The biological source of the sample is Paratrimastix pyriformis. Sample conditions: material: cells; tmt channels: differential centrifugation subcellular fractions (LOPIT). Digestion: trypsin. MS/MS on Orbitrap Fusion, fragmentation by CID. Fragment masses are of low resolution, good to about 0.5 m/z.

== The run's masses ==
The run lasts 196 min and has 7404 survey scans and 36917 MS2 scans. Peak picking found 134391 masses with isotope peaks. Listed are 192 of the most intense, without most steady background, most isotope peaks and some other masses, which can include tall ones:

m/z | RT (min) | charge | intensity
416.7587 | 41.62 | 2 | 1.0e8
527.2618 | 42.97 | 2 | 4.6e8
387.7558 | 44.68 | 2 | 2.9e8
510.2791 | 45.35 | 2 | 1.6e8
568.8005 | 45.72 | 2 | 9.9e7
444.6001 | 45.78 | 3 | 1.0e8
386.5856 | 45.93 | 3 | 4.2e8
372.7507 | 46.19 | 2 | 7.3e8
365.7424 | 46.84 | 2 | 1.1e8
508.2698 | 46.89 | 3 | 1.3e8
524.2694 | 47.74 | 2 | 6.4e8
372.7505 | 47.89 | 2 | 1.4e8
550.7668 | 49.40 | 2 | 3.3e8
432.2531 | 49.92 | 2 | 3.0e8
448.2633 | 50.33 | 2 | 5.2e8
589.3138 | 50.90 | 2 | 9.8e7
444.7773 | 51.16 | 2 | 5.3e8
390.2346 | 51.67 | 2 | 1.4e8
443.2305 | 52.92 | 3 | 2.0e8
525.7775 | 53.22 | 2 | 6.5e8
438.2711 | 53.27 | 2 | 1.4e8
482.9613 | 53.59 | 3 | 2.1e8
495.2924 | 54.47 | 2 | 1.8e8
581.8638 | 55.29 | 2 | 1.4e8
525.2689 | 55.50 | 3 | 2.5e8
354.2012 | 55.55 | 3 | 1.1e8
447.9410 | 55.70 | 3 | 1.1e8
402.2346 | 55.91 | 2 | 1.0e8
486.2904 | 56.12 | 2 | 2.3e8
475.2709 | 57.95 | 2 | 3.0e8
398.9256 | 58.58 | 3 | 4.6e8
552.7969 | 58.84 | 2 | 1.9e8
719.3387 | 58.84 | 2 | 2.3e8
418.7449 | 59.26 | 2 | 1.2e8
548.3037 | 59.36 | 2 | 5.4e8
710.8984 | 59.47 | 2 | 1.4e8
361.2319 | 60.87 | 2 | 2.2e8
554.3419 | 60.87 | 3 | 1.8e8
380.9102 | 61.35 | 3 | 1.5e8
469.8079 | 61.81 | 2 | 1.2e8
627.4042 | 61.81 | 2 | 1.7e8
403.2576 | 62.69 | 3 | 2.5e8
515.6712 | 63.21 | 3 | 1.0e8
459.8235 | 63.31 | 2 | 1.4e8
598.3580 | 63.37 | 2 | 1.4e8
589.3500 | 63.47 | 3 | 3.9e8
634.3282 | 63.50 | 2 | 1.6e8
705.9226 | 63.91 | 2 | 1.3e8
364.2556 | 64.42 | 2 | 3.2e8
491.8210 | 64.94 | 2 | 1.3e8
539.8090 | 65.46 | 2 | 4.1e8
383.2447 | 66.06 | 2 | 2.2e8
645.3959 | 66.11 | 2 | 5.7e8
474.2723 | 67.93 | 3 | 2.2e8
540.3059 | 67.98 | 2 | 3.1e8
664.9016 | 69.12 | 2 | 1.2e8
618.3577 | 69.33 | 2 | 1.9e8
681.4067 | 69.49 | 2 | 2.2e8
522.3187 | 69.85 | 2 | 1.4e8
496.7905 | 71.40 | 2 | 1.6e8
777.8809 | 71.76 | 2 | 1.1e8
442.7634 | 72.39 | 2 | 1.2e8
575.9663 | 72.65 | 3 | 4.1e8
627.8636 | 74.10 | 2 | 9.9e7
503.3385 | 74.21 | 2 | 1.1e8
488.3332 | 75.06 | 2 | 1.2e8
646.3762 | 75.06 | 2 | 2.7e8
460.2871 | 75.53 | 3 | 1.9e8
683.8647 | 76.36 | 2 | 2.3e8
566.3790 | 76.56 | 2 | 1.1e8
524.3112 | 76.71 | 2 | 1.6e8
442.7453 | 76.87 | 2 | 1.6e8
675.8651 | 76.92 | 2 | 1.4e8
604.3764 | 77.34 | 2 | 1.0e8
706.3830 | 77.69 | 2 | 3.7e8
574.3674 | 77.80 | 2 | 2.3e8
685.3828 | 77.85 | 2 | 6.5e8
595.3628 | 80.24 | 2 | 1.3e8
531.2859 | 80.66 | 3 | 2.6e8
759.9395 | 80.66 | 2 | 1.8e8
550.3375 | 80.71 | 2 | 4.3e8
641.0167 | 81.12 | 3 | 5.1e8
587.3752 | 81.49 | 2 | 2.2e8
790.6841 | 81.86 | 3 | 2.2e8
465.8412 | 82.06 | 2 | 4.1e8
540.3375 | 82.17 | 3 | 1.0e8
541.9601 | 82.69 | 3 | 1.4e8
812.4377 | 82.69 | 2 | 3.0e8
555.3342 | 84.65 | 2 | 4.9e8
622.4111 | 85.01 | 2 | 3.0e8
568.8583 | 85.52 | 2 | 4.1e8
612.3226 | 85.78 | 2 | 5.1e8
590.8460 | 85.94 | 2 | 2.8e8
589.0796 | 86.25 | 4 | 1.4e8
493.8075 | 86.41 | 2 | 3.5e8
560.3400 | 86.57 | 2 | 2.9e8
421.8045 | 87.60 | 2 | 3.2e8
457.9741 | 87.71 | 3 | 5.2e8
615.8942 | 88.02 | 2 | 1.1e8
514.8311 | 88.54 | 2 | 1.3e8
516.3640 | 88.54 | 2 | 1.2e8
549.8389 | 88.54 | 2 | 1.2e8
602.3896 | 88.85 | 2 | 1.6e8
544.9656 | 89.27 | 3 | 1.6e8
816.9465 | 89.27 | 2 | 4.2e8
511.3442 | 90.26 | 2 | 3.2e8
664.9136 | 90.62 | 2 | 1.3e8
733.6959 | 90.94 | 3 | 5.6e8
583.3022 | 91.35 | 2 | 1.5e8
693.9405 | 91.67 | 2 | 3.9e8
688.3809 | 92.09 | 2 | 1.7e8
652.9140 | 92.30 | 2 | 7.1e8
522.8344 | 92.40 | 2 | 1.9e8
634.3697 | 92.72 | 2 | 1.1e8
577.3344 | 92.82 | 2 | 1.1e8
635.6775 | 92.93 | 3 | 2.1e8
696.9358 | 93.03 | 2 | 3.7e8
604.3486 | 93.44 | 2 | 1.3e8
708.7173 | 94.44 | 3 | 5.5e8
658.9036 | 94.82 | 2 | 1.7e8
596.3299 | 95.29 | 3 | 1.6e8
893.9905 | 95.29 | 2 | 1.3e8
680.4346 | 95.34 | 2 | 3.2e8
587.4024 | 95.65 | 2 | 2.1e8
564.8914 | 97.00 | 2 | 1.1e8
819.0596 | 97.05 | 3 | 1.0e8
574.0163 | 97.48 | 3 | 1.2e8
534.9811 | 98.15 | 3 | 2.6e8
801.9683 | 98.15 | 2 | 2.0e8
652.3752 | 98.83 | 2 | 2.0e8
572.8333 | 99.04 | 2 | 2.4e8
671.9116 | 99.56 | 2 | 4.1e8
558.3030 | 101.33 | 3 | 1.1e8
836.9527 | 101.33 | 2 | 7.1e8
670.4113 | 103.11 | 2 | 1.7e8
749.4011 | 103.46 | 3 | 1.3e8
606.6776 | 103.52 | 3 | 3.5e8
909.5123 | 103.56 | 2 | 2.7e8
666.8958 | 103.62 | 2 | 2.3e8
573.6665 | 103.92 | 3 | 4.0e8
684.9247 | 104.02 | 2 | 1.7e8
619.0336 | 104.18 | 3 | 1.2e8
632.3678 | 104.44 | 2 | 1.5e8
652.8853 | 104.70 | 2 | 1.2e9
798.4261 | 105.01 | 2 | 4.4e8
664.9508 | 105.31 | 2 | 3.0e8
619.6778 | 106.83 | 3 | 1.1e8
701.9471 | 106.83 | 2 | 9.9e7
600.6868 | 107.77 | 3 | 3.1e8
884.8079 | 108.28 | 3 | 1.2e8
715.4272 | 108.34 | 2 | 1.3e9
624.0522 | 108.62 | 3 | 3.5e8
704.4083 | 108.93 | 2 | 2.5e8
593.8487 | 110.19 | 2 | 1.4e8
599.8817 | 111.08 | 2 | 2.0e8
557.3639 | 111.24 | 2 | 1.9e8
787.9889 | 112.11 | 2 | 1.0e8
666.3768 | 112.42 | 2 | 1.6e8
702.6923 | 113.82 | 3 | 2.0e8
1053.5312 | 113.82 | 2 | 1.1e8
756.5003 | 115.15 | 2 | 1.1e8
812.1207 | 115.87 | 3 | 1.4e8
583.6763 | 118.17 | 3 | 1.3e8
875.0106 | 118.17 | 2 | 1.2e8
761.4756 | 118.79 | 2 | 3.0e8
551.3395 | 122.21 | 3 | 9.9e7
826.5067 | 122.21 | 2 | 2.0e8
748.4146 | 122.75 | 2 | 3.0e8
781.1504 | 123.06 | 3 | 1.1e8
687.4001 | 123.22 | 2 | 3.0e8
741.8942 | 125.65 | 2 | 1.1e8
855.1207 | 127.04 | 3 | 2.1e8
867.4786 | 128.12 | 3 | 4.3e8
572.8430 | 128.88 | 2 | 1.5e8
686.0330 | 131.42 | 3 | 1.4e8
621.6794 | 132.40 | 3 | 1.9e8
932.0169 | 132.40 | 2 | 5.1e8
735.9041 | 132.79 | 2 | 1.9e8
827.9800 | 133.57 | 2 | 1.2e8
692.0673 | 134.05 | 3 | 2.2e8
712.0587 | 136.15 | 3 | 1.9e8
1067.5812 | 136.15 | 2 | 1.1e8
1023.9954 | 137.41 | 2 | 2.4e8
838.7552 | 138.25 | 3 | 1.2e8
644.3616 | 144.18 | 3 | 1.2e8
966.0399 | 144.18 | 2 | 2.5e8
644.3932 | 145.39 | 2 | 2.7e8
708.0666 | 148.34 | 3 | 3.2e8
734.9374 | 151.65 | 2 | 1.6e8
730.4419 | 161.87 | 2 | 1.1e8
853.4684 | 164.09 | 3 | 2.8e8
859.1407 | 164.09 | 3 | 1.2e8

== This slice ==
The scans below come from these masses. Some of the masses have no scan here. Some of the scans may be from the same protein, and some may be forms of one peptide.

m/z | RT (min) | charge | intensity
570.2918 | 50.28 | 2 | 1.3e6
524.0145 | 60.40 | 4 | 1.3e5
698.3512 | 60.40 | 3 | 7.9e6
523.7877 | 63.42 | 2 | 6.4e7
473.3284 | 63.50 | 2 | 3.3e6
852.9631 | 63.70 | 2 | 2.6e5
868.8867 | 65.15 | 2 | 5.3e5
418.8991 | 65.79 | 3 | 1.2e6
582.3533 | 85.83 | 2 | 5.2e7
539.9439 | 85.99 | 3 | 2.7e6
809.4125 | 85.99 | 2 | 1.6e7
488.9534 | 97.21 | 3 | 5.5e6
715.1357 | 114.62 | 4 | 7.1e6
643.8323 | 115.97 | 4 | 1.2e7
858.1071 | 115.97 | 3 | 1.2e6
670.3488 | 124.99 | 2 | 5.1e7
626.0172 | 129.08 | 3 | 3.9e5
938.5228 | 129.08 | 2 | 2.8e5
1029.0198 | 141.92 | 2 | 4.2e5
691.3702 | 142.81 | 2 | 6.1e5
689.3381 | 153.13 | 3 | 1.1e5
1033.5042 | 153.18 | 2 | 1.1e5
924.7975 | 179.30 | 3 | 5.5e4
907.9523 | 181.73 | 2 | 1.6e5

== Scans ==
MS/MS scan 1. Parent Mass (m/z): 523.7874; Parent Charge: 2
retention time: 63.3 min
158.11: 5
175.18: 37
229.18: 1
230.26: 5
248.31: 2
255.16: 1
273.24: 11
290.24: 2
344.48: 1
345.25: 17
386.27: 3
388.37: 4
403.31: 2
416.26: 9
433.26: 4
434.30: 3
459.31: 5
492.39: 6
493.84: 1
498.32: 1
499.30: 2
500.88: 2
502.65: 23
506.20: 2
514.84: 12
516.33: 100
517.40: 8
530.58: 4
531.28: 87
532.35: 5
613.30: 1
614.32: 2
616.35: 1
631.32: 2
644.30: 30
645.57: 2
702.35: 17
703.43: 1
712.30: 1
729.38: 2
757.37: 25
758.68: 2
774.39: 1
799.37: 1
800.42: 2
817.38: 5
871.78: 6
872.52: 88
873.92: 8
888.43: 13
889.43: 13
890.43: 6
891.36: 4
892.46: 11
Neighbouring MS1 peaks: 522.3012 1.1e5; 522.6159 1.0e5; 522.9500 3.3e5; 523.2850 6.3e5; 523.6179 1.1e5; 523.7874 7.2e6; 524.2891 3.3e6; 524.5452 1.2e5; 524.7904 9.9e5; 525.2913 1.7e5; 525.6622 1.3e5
Leading candidate: [TMT6plex]-DADIIDR - near certain, 99%
Protein: 4-alpha-glucanotransferase (PAPYR_1866, A0ABQ8UTR8)
Ion assignments: 175.18 y1; 290.24 y2; 403.31 y3; 516.33 y4; 631.32 y5; 702.35 y6; 345.25 b1; 416.26 b2; 531.28 b3; 644.30 b4; 757.37 b5; 872.52 b6; 158.11 y1-NH3; 386.27 y3-NH3; 388.37 a2; 514.84 parent-H2O^2; 517.40 y4 13C; 532.35 b3 13C; 703.43 y6 13C

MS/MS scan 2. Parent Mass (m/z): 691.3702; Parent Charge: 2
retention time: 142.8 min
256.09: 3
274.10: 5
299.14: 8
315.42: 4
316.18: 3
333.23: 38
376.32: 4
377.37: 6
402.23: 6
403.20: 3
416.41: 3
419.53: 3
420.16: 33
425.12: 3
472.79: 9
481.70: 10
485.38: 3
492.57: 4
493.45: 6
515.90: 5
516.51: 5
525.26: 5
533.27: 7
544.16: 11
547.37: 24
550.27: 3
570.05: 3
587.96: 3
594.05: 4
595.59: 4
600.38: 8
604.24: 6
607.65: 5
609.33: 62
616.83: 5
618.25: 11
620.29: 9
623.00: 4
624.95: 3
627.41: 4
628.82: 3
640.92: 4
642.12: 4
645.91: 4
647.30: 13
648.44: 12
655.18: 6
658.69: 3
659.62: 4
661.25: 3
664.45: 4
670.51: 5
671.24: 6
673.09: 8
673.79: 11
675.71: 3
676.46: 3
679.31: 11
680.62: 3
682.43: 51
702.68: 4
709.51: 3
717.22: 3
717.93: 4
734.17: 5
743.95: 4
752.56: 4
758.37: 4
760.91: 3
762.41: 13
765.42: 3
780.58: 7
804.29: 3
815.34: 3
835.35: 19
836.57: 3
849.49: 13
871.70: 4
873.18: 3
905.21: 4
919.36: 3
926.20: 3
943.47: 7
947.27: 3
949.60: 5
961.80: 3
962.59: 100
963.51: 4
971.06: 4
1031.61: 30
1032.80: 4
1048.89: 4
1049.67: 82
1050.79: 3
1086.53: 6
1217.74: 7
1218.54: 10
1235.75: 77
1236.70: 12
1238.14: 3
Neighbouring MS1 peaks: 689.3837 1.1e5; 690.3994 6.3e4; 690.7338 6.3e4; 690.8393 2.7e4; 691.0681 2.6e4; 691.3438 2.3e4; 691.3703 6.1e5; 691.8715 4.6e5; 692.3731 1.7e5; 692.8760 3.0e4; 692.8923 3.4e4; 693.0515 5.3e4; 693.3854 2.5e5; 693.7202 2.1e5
Leading candidate: [TMT6plex]-FGITNSLSWQ - near certain, 99%
Protein: 4-alpha-glucanotransferase (PAPYR_1866, A0ABQ8UTR8)
Ion assignments: 333.23 y2; 420.16 y3; 533.27 y4; 620.29 y5; 835.35 y7; 377.37 b1; 547.37 b3; 648.44 b4; 762.41 b5; 849.49 b6; 962.59 b7; 1049.67 b8; 1235.75 b9; 402.23 y3-H2O; 1031.61 b8-H2O; 1217.74 b9-H2O; 682.43 parent-H2O^2; 963.51 b7 13C; 1032.80 b8-H2O 13C; 1050.79 b8 13C; 1236.70 b9 13C

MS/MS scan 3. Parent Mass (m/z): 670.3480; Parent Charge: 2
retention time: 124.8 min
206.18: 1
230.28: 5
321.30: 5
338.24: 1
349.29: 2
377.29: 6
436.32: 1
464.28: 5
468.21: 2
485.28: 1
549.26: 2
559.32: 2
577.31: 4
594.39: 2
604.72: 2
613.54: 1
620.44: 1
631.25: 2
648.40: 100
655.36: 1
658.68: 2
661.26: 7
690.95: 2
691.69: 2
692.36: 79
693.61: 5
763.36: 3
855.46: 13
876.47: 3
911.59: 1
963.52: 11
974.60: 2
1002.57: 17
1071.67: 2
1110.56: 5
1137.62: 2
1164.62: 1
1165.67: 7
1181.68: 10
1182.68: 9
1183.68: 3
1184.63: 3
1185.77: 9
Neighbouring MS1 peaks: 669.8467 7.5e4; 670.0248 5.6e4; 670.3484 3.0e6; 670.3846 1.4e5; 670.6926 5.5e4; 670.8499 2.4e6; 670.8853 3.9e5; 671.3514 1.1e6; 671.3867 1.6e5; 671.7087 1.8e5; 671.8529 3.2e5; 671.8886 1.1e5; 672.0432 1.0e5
Leading candidate: [TMT6plex]-FSIDYFYR - near certain, 99%
Protein: 4-alpha-glucanotransferase (PAPYR_1866, A0ABQ8UTR8)
Ion assignments: 338.24 y2; 485.28 y3; 648.40 y4; 763.36 y5; 876.47 y6; 963.52 y7; 377.29 b1; 464.28 b2; 577.31 b3; 692.36 b4; 855.46 b5; 1002.57 b6; 1165.67 b7; 321.30 y2-NH3; 349.29 a1; 436.32 a2; 661.26 parent-H2O^2

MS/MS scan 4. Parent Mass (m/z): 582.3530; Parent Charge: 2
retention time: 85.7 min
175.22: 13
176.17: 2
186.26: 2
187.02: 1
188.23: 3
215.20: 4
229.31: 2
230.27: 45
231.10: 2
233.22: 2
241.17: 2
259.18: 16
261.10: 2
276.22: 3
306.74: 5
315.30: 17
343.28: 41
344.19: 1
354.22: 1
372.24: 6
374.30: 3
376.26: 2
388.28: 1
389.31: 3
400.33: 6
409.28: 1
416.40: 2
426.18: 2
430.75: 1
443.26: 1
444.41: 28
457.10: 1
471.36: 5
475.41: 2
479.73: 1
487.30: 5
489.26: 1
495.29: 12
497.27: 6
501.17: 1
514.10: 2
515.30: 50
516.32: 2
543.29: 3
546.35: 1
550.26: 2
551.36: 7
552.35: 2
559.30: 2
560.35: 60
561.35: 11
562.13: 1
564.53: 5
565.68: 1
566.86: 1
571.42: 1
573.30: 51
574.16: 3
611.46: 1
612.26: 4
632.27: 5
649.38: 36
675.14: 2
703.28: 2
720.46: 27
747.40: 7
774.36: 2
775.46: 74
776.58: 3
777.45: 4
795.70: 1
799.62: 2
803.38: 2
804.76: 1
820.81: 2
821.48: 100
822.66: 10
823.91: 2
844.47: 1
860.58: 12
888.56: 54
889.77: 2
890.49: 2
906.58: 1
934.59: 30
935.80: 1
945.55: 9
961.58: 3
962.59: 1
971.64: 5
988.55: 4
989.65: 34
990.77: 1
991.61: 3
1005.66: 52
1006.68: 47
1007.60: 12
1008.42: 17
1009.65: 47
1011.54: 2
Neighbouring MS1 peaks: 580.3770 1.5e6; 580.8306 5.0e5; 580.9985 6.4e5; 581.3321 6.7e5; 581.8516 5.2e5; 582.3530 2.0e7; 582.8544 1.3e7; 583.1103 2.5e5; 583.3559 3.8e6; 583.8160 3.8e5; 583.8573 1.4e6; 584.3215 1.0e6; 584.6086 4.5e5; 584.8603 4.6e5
Leading candidate: [TMT6plex]-LTAPYITR - near certain, 99%
Protein: 4-alpha-glucanotransferase (PAPYR_1866, A0ABQ8UTR8)
Ion assignments: 175.22 y1; 276.22 y2; 389.31 y3; 649.38 y5; 720.46 y6; 821.48 y7; 343.28 b1; 444.41 b2; 515.30 b3; 775.46 b5; 888.56 b6; 989.65 b7; 259.18 y2-NH3; 372.24 y3-NH3; 632.27 y5-NH3; 803.38 y7-H2O; 497.27 b3-H2O; 971.64 b7-H2O; 315.30 a1; 416.40 a2; 487.30 a3; 860.58 a6; 961.58 a7; 573.30 parent-H2O^2; 516.32 b3 13C; 776.58 b5 13C; 822.66 y7 13C; 990.77 b7 13C

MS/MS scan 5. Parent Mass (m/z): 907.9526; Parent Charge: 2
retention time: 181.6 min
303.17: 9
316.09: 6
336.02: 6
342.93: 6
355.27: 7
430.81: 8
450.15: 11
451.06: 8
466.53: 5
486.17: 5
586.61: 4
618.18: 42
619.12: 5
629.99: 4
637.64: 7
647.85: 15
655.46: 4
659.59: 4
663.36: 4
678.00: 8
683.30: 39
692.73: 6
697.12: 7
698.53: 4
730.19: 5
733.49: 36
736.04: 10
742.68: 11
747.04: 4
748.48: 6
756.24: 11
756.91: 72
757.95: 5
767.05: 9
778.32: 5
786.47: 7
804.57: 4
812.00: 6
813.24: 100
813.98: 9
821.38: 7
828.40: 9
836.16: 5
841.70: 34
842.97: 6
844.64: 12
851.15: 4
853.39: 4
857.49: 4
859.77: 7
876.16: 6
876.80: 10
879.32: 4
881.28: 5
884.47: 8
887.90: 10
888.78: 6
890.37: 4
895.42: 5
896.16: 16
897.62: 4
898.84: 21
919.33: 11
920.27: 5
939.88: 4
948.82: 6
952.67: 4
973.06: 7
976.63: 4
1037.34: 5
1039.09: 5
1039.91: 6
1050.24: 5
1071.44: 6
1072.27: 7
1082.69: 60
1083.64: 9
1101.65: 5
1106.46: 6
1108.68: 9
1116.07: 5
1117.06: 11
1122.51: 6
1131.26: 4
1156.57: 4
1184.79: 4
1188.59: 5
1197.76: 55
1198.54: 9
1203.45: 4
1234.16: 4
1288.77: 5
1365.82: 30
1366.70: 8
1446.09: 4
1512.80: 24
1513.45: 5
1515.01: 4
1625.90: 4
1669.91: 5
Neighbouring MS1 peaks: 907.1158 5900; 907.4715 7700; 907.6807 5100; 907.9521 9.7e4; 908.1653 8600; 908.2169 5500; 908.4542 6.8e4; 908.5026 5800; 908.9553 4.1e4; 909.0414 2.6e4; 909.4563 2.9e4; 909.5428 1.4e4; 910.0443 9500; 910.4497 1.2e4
Leading candidate: [TMT6plex]-IDQFWYDPAFLGN - near certain, 99%
Protein: 4-alpha-glucanotransferase (PAPYR_1866, A0ABQ8UTR8)
Ion assignments: 303.17 y3; 450.15 y4; 618.18 y6; 586.61 b3; 919.33 b5; 1197.76 b7; 1365.82 b9; 1512.80 b10; 1625.90 b11; 733.49 y7 or b4; 1082.69 y9 or b6; 898.84 parent-H2O^2; 619.12 y6 13C; 920.27 b5 13C; 1366.70 b9 13C

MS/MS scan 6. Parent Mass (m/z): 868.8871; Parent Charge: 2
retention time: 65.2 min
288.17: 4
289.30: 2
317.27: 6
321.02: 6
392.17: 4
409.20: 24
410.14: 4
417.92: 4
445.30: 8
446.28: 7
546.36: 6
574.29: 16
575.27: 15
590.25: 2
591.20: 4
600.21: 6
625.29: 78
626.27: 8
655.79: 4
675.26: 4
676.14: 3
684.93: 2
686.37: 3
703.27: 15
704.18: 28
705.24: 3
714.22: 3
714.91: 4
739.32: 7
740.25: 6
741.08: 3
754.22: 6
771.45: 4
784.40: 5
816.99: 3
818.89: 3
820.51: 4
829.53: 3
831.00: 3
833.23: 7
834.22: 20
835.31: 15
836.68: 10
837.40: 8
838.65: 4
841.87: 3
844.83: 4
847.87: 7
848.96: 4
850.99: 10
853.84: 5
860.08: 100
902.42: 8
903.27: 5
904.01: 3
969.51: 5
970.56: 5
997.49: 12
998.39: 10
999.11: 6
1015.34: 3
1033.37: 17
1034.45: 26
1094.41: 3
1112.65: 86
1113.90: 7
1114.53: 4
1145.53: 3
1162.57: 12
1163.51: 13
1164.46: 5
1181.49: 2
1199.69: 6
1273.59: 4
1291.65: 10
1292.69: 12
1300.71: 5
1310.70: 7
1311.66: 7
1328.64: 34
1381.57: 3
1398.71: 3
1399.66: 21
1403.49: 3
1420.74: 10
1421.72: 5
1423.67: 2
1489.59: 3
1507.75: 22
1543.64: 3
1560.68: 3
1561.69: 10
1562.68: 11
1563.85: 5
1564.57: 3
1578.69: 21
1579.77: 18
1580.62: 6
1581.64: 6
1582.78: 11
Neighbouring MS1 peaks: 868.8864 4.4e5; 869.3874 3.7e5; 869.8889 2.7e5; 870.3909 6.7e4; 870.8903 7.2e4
Leading candidate: [TMT6plex]-SQEEMYN[Deamidated]SEAYR - likely, 80%; or [TMT6plex]-SQ[Deamidated]EEMYNSEAYR - long shot, 15%
Protein: 4-alpha-glucanotransferase (PAPYR_1866, A0ABQ8UTR8)
Ion assignments (best match): 409.20 y3; 625.29 y5; 1034.45 y8; 1163.51 y9; 1292.69 y10; 1420.74 y11; 317.27 b1; 445.30 b2; 574.29 b3; 703.27 b4; 834.22 b5; 997.49 b6; 1112.65 b7; 1328.64 b9; 1399.66 b10; 1562.68 b11; 392.17 y3-NH3; 1145.53 y9-H2O; 686.37 b4-NH3; 1094.41 b7-H2O; 1181.49 b8-H2O; 1381.57 b10-H2O; 546.36 a3; 969.51 a6; 860.08 parent-H2O^2; 410.14 y3 13C; 626.27 y5 13C; 1164.46 y9 13C; 1421.72 y11 13C; 1563.85 b11 13C

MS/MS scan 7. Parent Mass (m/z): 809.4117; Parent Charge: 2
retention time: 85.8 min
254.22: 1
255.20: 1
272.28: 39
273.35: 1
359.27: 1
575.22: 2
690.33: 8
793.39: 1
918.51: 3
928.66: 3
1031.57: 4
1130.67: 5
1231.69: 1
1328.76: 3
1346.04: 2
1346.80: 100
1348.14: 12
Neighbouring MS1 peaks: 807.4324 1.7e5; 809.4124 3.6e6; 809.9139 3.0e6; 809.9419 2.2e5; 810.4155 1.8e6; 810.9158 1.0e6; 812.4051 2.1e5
Leading candidate: [TMT6plex]-ESEDDILVTDPR - near certain, 99%
Protein: Signal recognition particle receptor subunit beta (PAPYR_1395, A0ABQ8USW6)
Ion assignments: 272.28 y2; 928.66 y8; 359.27 b1; 690.33 b4; 918.51 b6; 1031.57 b7; 1130.67 b8; 1231.69 b9; 1346.80 b10; 254.22 y2-H2O; 1328.76 b10-H2O

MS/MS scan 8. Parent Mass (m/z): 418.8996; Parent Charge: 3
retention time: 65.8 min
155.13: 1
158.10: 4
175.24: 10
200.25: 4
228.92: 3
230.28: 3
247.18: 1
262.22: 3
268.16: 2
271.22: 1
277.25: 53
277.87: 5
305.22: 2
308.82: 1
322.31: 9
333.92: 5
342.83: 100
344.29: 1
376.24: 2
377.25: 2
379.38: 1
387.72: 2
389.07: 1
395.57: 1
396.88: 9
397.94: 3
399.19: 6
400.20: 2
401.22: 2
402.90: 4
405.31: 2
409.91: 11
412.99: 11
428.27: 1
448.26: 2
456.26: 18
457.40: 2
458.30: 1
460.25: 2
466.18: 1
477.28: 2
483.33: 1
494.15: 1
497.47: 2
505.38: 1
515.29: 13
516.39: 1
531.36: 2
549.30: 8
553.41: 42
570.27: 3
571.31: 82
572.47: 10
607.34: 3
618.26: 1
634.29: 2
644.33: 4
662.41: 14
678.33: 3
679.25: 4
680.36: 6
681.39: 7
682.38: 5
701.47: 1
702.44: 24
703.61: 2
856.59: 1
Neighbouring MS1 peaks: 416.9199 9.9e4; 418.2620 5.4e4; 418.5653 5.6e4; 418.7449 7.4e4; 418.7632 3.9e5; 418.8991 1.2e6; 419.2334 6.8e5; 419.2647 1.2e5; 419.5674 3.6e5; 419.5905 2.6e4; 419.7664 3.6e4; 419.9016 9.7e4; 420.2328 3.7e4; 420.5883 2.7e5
Leading candidate: [TMT6plex]-ILDMPGHSR - near certain, 99%
Protein: Signal recognition particle receptor subunit beta (PAPYR_1395, A0ABQ8USW6)
Ion assignments: 175.24 y1; 262.22 y2; 399.19 y3; 200.25 y3^2; 553.41 y5; 277.25 y5^2; 342.83 y6^2; 571.31 b3; 702.44 b4; 497.47 b7^2; 158.10 y1-NH3; 456.26 y4 or b2; 412.99 parent-H2O^3; 400.20 y3 13C; 572.47 b3 13C; 703.61 b4 13C

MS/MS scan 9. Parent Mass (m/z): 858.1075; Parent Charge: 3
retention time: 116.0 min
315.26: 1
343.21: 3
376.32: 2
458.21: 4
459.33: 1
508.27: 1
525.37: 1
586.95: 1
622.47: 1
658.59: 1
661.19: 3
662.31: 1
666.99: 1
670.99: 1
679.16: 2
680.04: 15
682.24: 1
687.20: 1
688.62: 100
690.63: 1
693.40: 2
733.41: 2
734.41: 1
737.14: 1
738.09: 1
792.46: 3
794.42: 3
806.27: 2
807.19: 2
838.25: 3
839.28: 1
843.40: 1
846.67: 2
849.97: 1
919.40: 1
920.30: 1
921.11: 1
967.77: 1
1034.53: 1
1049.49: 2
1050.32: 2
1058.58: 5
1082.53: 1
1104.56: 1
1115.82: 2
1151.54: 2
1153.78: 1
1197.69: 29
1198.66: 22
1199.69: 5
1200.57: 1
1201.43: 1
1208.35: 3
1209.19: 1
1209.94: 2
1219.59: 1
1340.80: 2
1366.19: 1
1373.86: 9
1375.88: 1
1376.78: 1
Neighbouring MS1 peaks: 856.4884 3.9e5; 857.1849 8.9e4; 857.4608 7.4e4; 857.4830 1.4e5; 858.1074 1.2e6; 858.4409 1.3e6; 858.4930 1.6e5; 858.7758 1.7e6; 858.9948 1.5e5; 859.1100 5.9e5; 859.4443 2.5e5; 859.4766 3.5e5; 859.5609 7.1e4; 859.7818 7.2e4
Leading candidate: [TMT6plex]-IDQFWYDPAFLGNHNPRPR - near certain, 99%
Protein: 4-alpha-glucanotransferase (PAPYR_1866, A0ABQ8UTR8)
Ion assignments: 688.62 y12^2; 1115.82 y18^2; 343.21 b1; 458.21 b2; 733.41 b4; 1197.69 b7; 680.04 y12-NH3^2; 459.33 b2 13C; 734.41 b4 13C; 1198.66 b7 13C

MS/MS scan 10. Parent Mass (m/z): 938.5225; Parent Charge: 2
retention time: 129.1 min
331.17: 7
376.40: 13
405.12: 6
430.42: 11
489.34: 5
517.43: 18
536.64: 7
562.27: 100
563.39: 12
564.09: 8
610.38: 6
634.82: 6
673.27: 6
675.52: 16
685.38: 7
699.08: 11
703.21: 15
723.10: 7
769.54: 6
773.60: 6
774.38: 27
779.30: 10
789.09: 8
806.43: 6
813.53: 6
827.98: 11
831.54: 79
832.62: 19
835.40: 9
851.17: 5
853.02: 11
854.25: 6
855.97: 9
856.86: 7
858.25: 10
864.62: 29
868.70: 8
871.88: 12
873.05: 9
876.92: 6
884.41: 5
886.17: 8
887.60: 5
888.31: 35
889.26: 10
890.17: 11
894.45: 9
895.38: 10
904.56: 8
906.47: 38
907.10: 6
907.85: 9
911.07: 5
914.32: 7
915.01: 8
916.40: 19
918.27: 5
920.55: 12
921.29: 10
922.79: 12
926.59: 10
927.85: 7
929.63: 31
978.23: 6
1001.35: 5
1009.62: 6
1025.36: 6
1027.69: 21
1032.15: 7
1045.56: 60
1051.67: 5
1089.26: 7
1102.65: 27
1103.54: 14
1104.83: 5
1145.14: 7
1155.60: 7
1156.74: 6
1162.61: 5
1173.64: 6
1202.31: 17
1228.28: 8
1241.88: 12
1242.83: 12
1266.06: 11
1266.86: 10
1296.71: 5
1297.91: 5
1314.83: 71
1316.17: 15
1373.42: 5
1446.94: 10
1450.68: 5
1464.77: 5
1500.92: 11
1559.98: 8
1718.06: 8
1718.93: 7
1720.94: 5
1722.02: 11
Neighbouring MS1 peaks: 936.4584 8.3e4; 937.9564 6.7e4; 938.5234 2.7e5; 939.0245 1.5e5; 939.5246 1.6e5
Leading candidate: [TMT6plex]-SLSWQTLGPDWK[TMT6plex] - near certain, 99%
Protein: 4-alpha-glucanotransferase (PAPYR_1866, A0ABQ8UTR8)
Ion assignments: 376.40 y1; 562.27 y2; 774.38 y4; 1045.56 y7; 1173.64 y8; 1446.94 y10; 1559.98 y11; 430.42 b2; 517.43 b3; 703.21 b4; 1102.65 b8; 1314.83 b10; 1500.92 b11; 926.59 y6-H2O; 1155.60 y8-H2O; 685.38 b4-H2O; 1296.71 b10-H2O; 489.34 a3; 675.52 a4; 904.56 a6; 831.54 y5 or b5; 1027.69 b7-H2O or y7-H2O; 929.63 parent-H2O^2; 563.39 y2 13C; 1103.54 b8 13C

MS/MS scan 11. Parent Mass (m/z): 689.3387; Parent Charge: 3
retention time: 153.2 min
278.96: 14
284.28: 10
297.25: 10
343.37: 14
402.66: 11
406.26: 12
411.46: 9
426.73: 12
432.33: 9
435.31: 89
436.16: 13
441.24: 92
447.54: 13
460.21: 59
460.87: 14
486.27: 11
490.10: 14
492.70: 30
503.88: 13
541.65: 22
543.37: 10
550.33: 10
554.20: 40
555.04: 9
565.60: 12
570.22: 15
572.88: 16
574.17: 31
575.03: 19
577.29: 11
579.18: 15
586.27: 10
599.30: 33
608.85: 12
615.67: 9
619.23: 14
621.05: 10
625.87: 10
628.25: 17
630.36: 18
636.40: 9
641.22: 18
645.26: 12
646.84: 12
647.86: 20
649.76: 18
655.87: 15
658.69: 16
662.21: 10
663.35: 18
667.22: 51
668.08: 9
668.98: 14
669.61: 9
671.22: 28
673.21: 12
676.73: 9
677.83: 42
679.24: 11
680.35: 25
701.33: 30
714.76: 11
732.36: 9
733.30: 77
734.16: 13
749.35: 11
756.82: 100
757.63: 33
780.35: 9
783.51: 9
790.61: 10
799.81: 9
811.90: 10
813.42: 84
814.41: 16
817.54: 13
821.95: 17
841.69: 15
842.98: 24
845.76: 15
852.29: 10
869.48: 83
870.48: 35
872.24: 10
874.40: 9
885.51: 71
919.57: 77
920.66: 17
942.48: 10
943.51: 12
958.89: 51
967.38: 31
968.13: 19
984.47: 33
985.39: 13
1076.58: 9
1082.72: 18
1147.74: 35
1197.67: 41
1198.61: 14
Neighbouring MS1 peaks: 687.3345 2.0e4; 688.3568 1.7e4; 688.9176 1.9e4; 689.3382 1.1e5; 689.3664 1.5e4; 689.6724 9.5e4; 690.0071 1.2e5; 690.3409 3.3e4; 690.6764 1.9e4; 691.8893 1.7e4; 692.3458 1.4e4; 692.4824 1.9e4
Relative to scan 5, this peptide measures about 251.10 Da heavier. Recurring here: that scan's b5 and b7. Moved by the same mass: that scan's y3 to 554.20 (y5 here), y4 to 701.33 (y6 here), y6 to 869.48 (y8 here).
Leading candidate: [TMT6plex]-IDQFWYDPAFLGNHN - near certain, 99%
Protein: 4-alpha-glucanotransferase (PAPYR_1866, A0ABQ8UTR8)
Ion assignments: 441.24 y4; 554.20 y5; 701.33 y6; 869.48 y8; 435.31 y8^2; 984.47 y9; 492.70 y9^2; 574.17 y10^2; 667.22 y11^2; 343.37 b1; 919.57 b5; 1197.67 b7; 599.30 b7^2; 647.86 b8^2; 756.82 b10^2; 813.42 b11^2; 967.38 b14^2; 555.04 y5 13C; 870.48 y8 13C; 920.66 b5 13C; 985.39 y9 13C; 1198.61 b7 13C

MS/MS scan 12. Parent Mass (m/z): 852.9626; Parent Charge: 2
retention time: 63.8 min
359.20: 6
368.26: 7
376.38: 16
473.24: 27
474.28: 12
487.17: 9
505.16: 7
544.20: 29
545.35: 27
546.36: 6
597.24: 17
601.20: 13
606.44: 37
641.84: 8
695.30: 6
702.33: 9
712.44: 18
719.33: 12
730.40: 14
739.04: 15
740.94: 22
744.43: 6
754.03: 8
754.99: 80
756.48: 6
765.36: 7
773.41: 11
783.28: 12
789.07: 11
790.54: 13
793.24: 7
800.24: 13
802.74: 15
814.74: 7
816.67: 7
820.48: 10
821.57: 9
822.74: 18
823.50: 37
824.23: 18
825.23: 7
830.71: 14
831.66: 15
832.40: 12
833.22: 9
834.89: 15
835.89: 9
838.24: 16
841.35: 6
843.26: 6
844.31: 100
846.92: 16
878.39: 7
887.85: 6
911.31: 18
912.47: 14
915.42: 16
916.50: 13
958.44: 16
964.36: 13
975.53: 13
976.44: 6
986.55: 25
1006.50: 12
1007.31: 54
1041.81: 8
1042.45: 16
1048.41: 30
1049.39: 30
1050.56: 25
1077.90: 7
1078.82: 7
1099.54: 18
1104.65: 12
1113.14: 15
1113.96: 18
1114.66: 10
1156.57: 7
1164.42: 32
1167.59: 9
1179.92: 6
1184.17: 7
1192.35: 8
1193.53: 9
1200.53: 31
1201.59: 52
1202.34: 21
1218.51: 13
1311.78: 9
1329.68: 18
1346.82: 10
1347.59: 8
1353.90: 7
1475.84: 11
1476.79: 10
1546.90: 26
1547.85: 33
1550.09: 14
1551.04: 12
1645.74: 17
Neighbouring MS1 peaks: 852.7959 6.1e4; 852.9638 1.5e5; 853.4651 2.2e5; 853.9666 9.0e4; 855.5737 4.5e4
Leading candidate: [TMT6plex]-EGANENAALTEK[TMT6plex] - near certain, 99%
Protein: Signal recognition particle receptor subunit beta (PAPYR_1395, A0ABQ8USW6)
Ion assignments: 376.38 y1; 505.16 y2; 606.44 y3; 719.33 y4; 790.54 y5; 975.53 y7; 1104.65 y8; 1218.51 y9; 1346.82 y11; 487.17 b3; 601.20 b4; 730.40 b5; 915.42 b7; 986.55 b8; 1099.54 b9; 1200.53 b10; 1329.68 b11; 773.41 y5-NH3; 1201.59 y9-NH3; 712.44 b5-H2O; 1311.78 b11-H2O; 702.33 a5 or y4-NH3; 976.44 y7 13C

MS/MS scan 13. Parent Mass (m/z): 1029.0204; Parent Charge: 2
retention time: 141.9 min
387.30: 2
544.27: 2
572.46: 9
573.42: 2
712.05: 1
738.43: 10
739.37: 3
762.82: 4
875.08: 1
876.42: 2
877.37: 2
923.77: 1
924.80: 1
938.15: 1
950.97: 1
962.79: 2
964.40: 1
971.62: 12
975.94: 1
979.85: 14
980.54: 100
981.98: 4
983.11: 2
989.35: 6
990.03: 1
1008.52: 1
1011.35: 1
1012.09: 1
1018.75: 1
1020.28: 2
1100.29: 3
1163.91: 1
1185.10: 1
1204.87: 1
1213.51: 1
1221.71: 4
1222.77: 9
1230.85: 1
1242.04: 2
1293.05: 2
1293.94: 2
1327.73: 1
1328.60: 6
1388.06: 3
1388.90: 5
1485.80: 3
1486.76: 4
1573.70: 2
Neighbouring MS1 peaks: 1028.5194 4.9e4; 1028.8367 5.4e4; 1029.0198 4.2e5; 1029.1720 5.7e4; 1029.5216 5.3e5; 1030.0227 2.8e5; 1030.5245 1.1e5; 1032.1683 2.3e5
Leading candidate: not identified

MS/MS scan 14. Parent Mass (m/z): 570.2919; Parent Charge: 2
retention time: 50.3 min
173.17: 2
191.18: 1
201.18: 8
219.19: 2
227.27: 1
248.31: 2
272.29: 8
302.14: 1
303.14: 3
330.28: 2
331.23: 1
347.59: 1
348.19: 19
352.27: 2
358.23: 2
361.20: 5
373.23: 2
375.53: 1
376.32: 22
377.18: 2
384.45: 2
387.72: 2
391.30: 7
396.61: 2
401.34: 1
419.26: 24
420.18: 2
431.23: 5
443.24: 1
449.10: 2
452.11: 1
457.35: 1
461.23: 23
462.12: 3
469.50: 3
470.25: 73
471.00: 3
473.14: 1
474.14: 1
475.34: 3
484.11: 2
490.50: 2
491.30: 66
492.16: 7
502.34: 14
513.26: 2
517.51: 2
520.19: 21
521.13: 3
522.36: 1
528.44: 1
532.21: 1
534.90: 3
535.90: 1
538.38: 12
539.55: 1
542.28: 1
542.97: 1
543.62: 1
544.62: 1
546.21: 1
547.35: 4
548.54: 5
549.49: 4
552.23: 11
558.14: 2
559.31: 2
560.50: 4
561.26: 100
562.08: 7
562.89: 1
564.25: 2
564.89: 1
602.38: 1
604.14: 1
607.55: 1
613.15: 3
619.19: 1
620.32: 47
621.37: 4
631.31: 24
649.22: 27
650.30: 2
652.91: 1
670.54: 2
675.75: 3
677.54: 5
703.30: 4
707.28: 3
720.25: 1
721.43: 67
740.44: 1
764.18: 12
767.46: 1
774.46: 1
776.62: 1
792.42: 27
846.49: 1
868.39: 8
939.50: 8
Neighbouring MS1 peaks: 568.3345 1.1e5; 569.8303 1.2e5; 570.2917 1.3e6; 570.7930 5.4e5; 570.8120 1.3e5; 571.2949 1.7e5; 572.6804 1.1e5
Leading candidate: AEFATEDK[TMT6plex] - near certain, 99%
Protein: 4-alpha-glucanotransferase (PAPYR_1866, A0ABQ8UTR8)
Ion assignments: 376.32 y1; 491.30 y2; 620.32 y3; 721.43 y4; 361.20 y4^2; 792.42 y5; 939.50 y6; 470.25 y6^2; 534.90 y7^2; 201.18 b2; 348.19 b3; 419.26 b4; 520.19 b5; 649.22 b6; 764.18 b7; 358.23 y1-H2O; 703.30 y4-H2O; 461.23 y6-H2O^2; 502.34 b5-H2O; 631.31 b6-H2O; 173.17 a2; 561.26 parent-H2O^2; 377.18 y1 13C; 420.18 b4 13C; 492.16 y2 13C; 521.13 b5 13C; 650.30 b6 13C

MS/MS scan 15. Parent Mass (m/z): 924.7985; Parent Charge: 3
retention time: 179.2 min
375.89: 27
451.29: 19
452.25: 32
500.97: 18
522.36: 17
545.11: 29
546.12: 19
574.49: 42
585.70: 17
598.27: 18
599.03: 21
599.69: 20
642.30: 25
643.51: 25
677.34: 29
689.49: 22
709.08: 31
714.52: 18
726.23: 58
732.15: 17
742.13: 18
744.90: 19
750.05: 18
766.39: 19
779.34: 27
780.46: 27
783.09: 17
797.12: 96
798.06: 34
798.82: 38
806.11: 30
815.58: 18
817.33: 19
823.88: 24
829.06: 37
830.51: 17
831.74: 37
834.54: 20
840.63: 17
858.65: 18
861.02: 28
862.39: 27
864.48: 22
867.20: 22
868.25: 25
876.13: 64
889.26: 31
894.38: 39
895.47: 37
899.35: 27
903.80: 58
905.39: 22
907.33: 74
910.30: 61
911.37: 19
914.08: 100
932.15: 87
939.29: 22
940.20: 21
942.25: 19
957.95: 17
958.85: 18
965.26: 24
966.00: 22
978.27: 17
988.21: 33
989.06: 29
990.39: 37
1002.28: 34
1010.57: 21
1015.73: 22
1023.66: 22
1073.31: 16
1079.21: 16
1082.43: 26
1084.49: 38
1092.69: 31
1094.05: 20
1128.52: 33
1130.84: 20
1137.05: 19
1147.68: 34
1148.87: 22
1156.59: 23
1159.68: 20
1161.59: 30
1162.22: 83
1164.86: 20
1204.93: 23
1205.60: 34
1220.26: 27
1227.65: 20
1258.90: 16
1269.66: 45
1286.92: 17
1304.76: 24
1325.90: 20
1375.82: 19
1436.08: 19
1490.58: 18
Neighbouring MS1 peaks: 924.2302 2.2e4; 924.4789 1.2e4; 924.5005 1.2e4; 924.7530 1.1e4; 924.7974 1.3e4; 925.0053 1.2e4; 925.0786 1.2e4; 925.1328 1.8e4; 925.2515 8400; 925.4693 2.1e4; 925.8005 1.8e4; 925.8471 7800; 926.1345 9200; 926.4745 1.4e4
Leading candidate: [TMT6plex]-WLIETQFGEETDAIIAQFM[Oxidation]ER - very likely, 90%
Protein: 4-alpha-glucanotransferase (PAPYR_1866, A0ABQ8UTR8)
Ion assignments: 451.29 y3; 598.27 y4; 726.23 y5; 797.12 y6; 910.30 y7; 642.30 b3; 1147.68 b7; 932.15 b14^2; 988.21 b15^2; 1161.59 b18^2; 798.06 y6 13C; 911.37 y7 13C; 1148.87 b7 13C

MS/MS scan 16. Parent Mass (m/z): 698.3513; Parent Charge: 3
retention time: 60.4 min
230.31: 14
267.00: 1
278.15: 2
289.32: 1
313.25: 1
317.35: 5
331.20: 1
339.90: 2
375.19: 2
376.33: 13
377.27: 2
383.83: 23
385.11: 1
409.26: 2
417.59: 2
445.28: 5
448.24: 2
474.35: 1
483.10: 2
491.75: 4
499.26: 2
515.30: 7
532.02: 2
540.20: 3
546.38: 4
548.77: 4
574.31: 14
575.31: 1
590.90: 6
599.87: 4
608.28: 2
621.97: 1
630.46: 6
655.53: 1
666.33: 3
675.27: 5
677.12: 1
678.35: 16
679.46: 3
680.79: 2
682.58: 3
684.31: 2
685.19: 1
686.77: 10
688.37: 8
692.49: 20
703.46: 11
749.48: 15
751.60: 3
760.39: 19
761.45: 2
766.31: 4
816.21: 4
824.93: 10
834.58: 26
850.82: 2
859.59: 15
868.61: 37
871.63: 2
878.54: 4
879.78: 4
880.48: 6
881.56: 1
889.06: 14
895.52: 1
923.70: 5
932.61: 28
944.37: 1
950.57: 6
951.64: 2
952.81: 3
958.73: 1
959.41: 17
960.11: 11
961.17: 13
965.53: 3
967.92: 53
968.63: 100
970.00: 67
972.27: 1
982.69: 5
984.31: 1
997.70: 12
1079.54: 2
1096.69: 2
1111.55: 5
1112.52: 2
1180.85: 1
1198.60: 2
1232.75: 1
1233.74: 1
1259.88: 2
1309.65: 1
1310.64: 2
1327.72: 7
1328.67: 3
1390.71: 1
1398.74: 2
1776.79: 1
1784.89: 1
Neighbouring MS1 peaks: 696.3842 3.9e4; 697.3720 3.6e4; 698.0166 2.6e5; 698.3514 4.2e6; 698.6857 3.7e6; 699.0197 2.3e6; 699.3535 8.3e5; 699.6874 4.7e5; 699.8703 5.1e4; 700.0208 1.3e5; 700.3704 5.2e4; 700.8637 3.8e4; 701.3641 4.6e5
Leading candidate: [TMT6plex]-SQEEMYNSEAYRK[TMT6plex] - near certain, 99%
Protein: 4-alpha-glucanotransferase (PAPYR_1866, A0ABQ8UTR8)
Ion assignments: 376.33 y1; 383.83 y4^2; 982.69 y6; 491.75 y6^2; 1096.69 y7; 548.77 y7^2; 630.46 y8^2; 760.39 y10^2; 824.93 y11^2; 889.06 y12^2; 317.35 b1; 445.28 b2; 574.31 b3; 703.46 b4; 834.58 b5; 997.70 b6; 1111.55 b7; 1198.60 b8; 599.87 b8^2; 1327.72 b9; 859.59 b12^2; 749.48 y4-NH3; 878.54 y5-NH3; 965.53 y6-NH3; 751.60 y10-H2O^2; 590.90 b8-H2O^2; 546.38 a3; 692.49 parent-H2O^3; 377.27 y1 13C; 575.31 b3 13C; 1112.52 b7 13C; 1328.67 b9 13C

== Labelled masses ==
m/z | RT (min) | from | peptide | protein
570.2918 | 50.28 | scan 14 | AEFATEDK[TMT6plex] | 4-alpha-glucanotransferase (A0ABQ8UTR8)
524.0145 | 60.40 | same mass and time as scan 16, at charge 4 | [TMT6plex]-SQEEMYNSEAYRK[TMT6plex] | 4-alpha-glucanotransferase (A0ABQ8UTR8)
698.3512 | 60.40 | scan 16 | [TMT6plex]-SQEEMYNSEAYRK[TMT6plex] | 4-alpha-glucanotransferase (A0ABQ8UTR8)
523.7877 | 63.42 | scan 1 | [TMT6plex]-DADIIDR | 4-alpha-glucanotransferase (A0ABQ8UTR8)
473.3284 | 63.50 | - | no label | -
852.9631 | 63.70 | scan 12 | [TMT6plex]-EGANENAALTEK[TMT6plex] | Signal recognition particle receptor subunit beta (A0ABQ8USW6)
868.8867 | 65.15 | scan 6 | [TMT6plex]-SQEEMYN[Deamidated]SEAYR (site uncertain) | 4-alpha-glucanotransferase (A0ABQ8UTR8)
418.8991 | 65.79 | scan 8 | [TMT6plex]-ILDMPGHSR | Signal recognition particle receptor subunit beta (A0ABQ8USW6)
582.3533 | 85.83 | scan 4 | [TMT6plex]-LTAPYITR | 4-alpha-glucanotransferase (A0ABQ8UTR8)
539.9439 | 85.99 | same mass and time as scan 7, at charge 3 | [TMT6plex]-ESEDDILVTDPR | Signal recognition particle receptor subunit beta (A0ABQ8USW6)
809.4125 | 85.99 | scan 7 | [TMT6plex]-ESEDDILVTDPR | Signal recognition particle receptor subunit beta (A0ABQ8USW6)
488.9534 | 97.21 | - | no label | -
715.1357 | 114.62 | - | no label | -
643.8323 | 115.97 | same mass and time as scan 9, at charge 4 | [TMT6plex]-IDQFWYDPAFLGNHNPRPR | 4-alpha-glucanotransferase (A0ABQ8UTR8)
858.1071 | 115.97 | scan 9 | [TMT6plex]-IDQFWYDPAFLGNHNPRPR | 4-alpha-glucanotransferase (A0ABQ8UTR8)
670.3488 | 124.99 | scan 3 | [TMT6plex]-FSIDYFYR | 4-alpha-glucanotransferase (A0ABQ8UTR8)
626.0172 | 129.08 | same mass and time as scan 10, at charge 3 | [TMT6plex]-SLSWQTLGPDWK[TMT6plex] | 4-alpha-glucanotransferase (A0ABQ8UTR8)
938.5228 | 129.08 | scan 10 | [TMT6plex]-SLSWQTLGPDWK[TMT6plex] | 4-alpha-glucanotransferase (A0ABQ8UTR8)
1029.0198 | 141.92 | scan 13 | no label | -
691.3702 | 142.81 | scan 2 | [TMT6plex]-FGITNSLSWQ | 4-alpha-glucanotransferase (A0ABQ8UTR8)
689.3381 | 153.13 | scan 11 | [TMT6plex]-IDQFWYDPAFLGNHN | 4-alpha-glucanotransferase (A0ABQ8UTR8)
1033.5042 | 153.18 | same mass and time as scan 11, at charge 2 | [TMT6plex]-IDQFWYDPAFLGNHN | 4-alpha-glucanotransferase (A0ABQ8UTR8)
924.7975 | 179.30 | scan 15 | [TMT6plex]-WLIETQFGEETDAIIAQFM[Oxidation]ER | 4-alpha-glucanotransferase (A0ABQ8UTR8)
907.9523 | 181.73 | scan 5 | [TMT6plex]-IDQFWYDPAFLGN | 4-alpha-glucanotransferase (A0ABQ8UTR8)

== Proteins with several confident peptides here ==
- Scans 1, 2, 3, 4, 5, 6, 9, 10, 11, 14, 15 and 16: 12 peptides of 4-alpha-glucanotransferase (PAPYR_1866, A0ABQ8UTR8). These scans cover residues 675-703, 714-721, 774-790, 796-803, 901-913, 918-936 and 1007-1013 of its 1027 residues.
- Scans 7, 8 and 12: 3 peptides of Signal recognition particle receptor subunit beta (PAPYR_1395, A0ABQ8USW6). These scans cover residues 65-76, 84-92 and 158-169 of its 262 residues.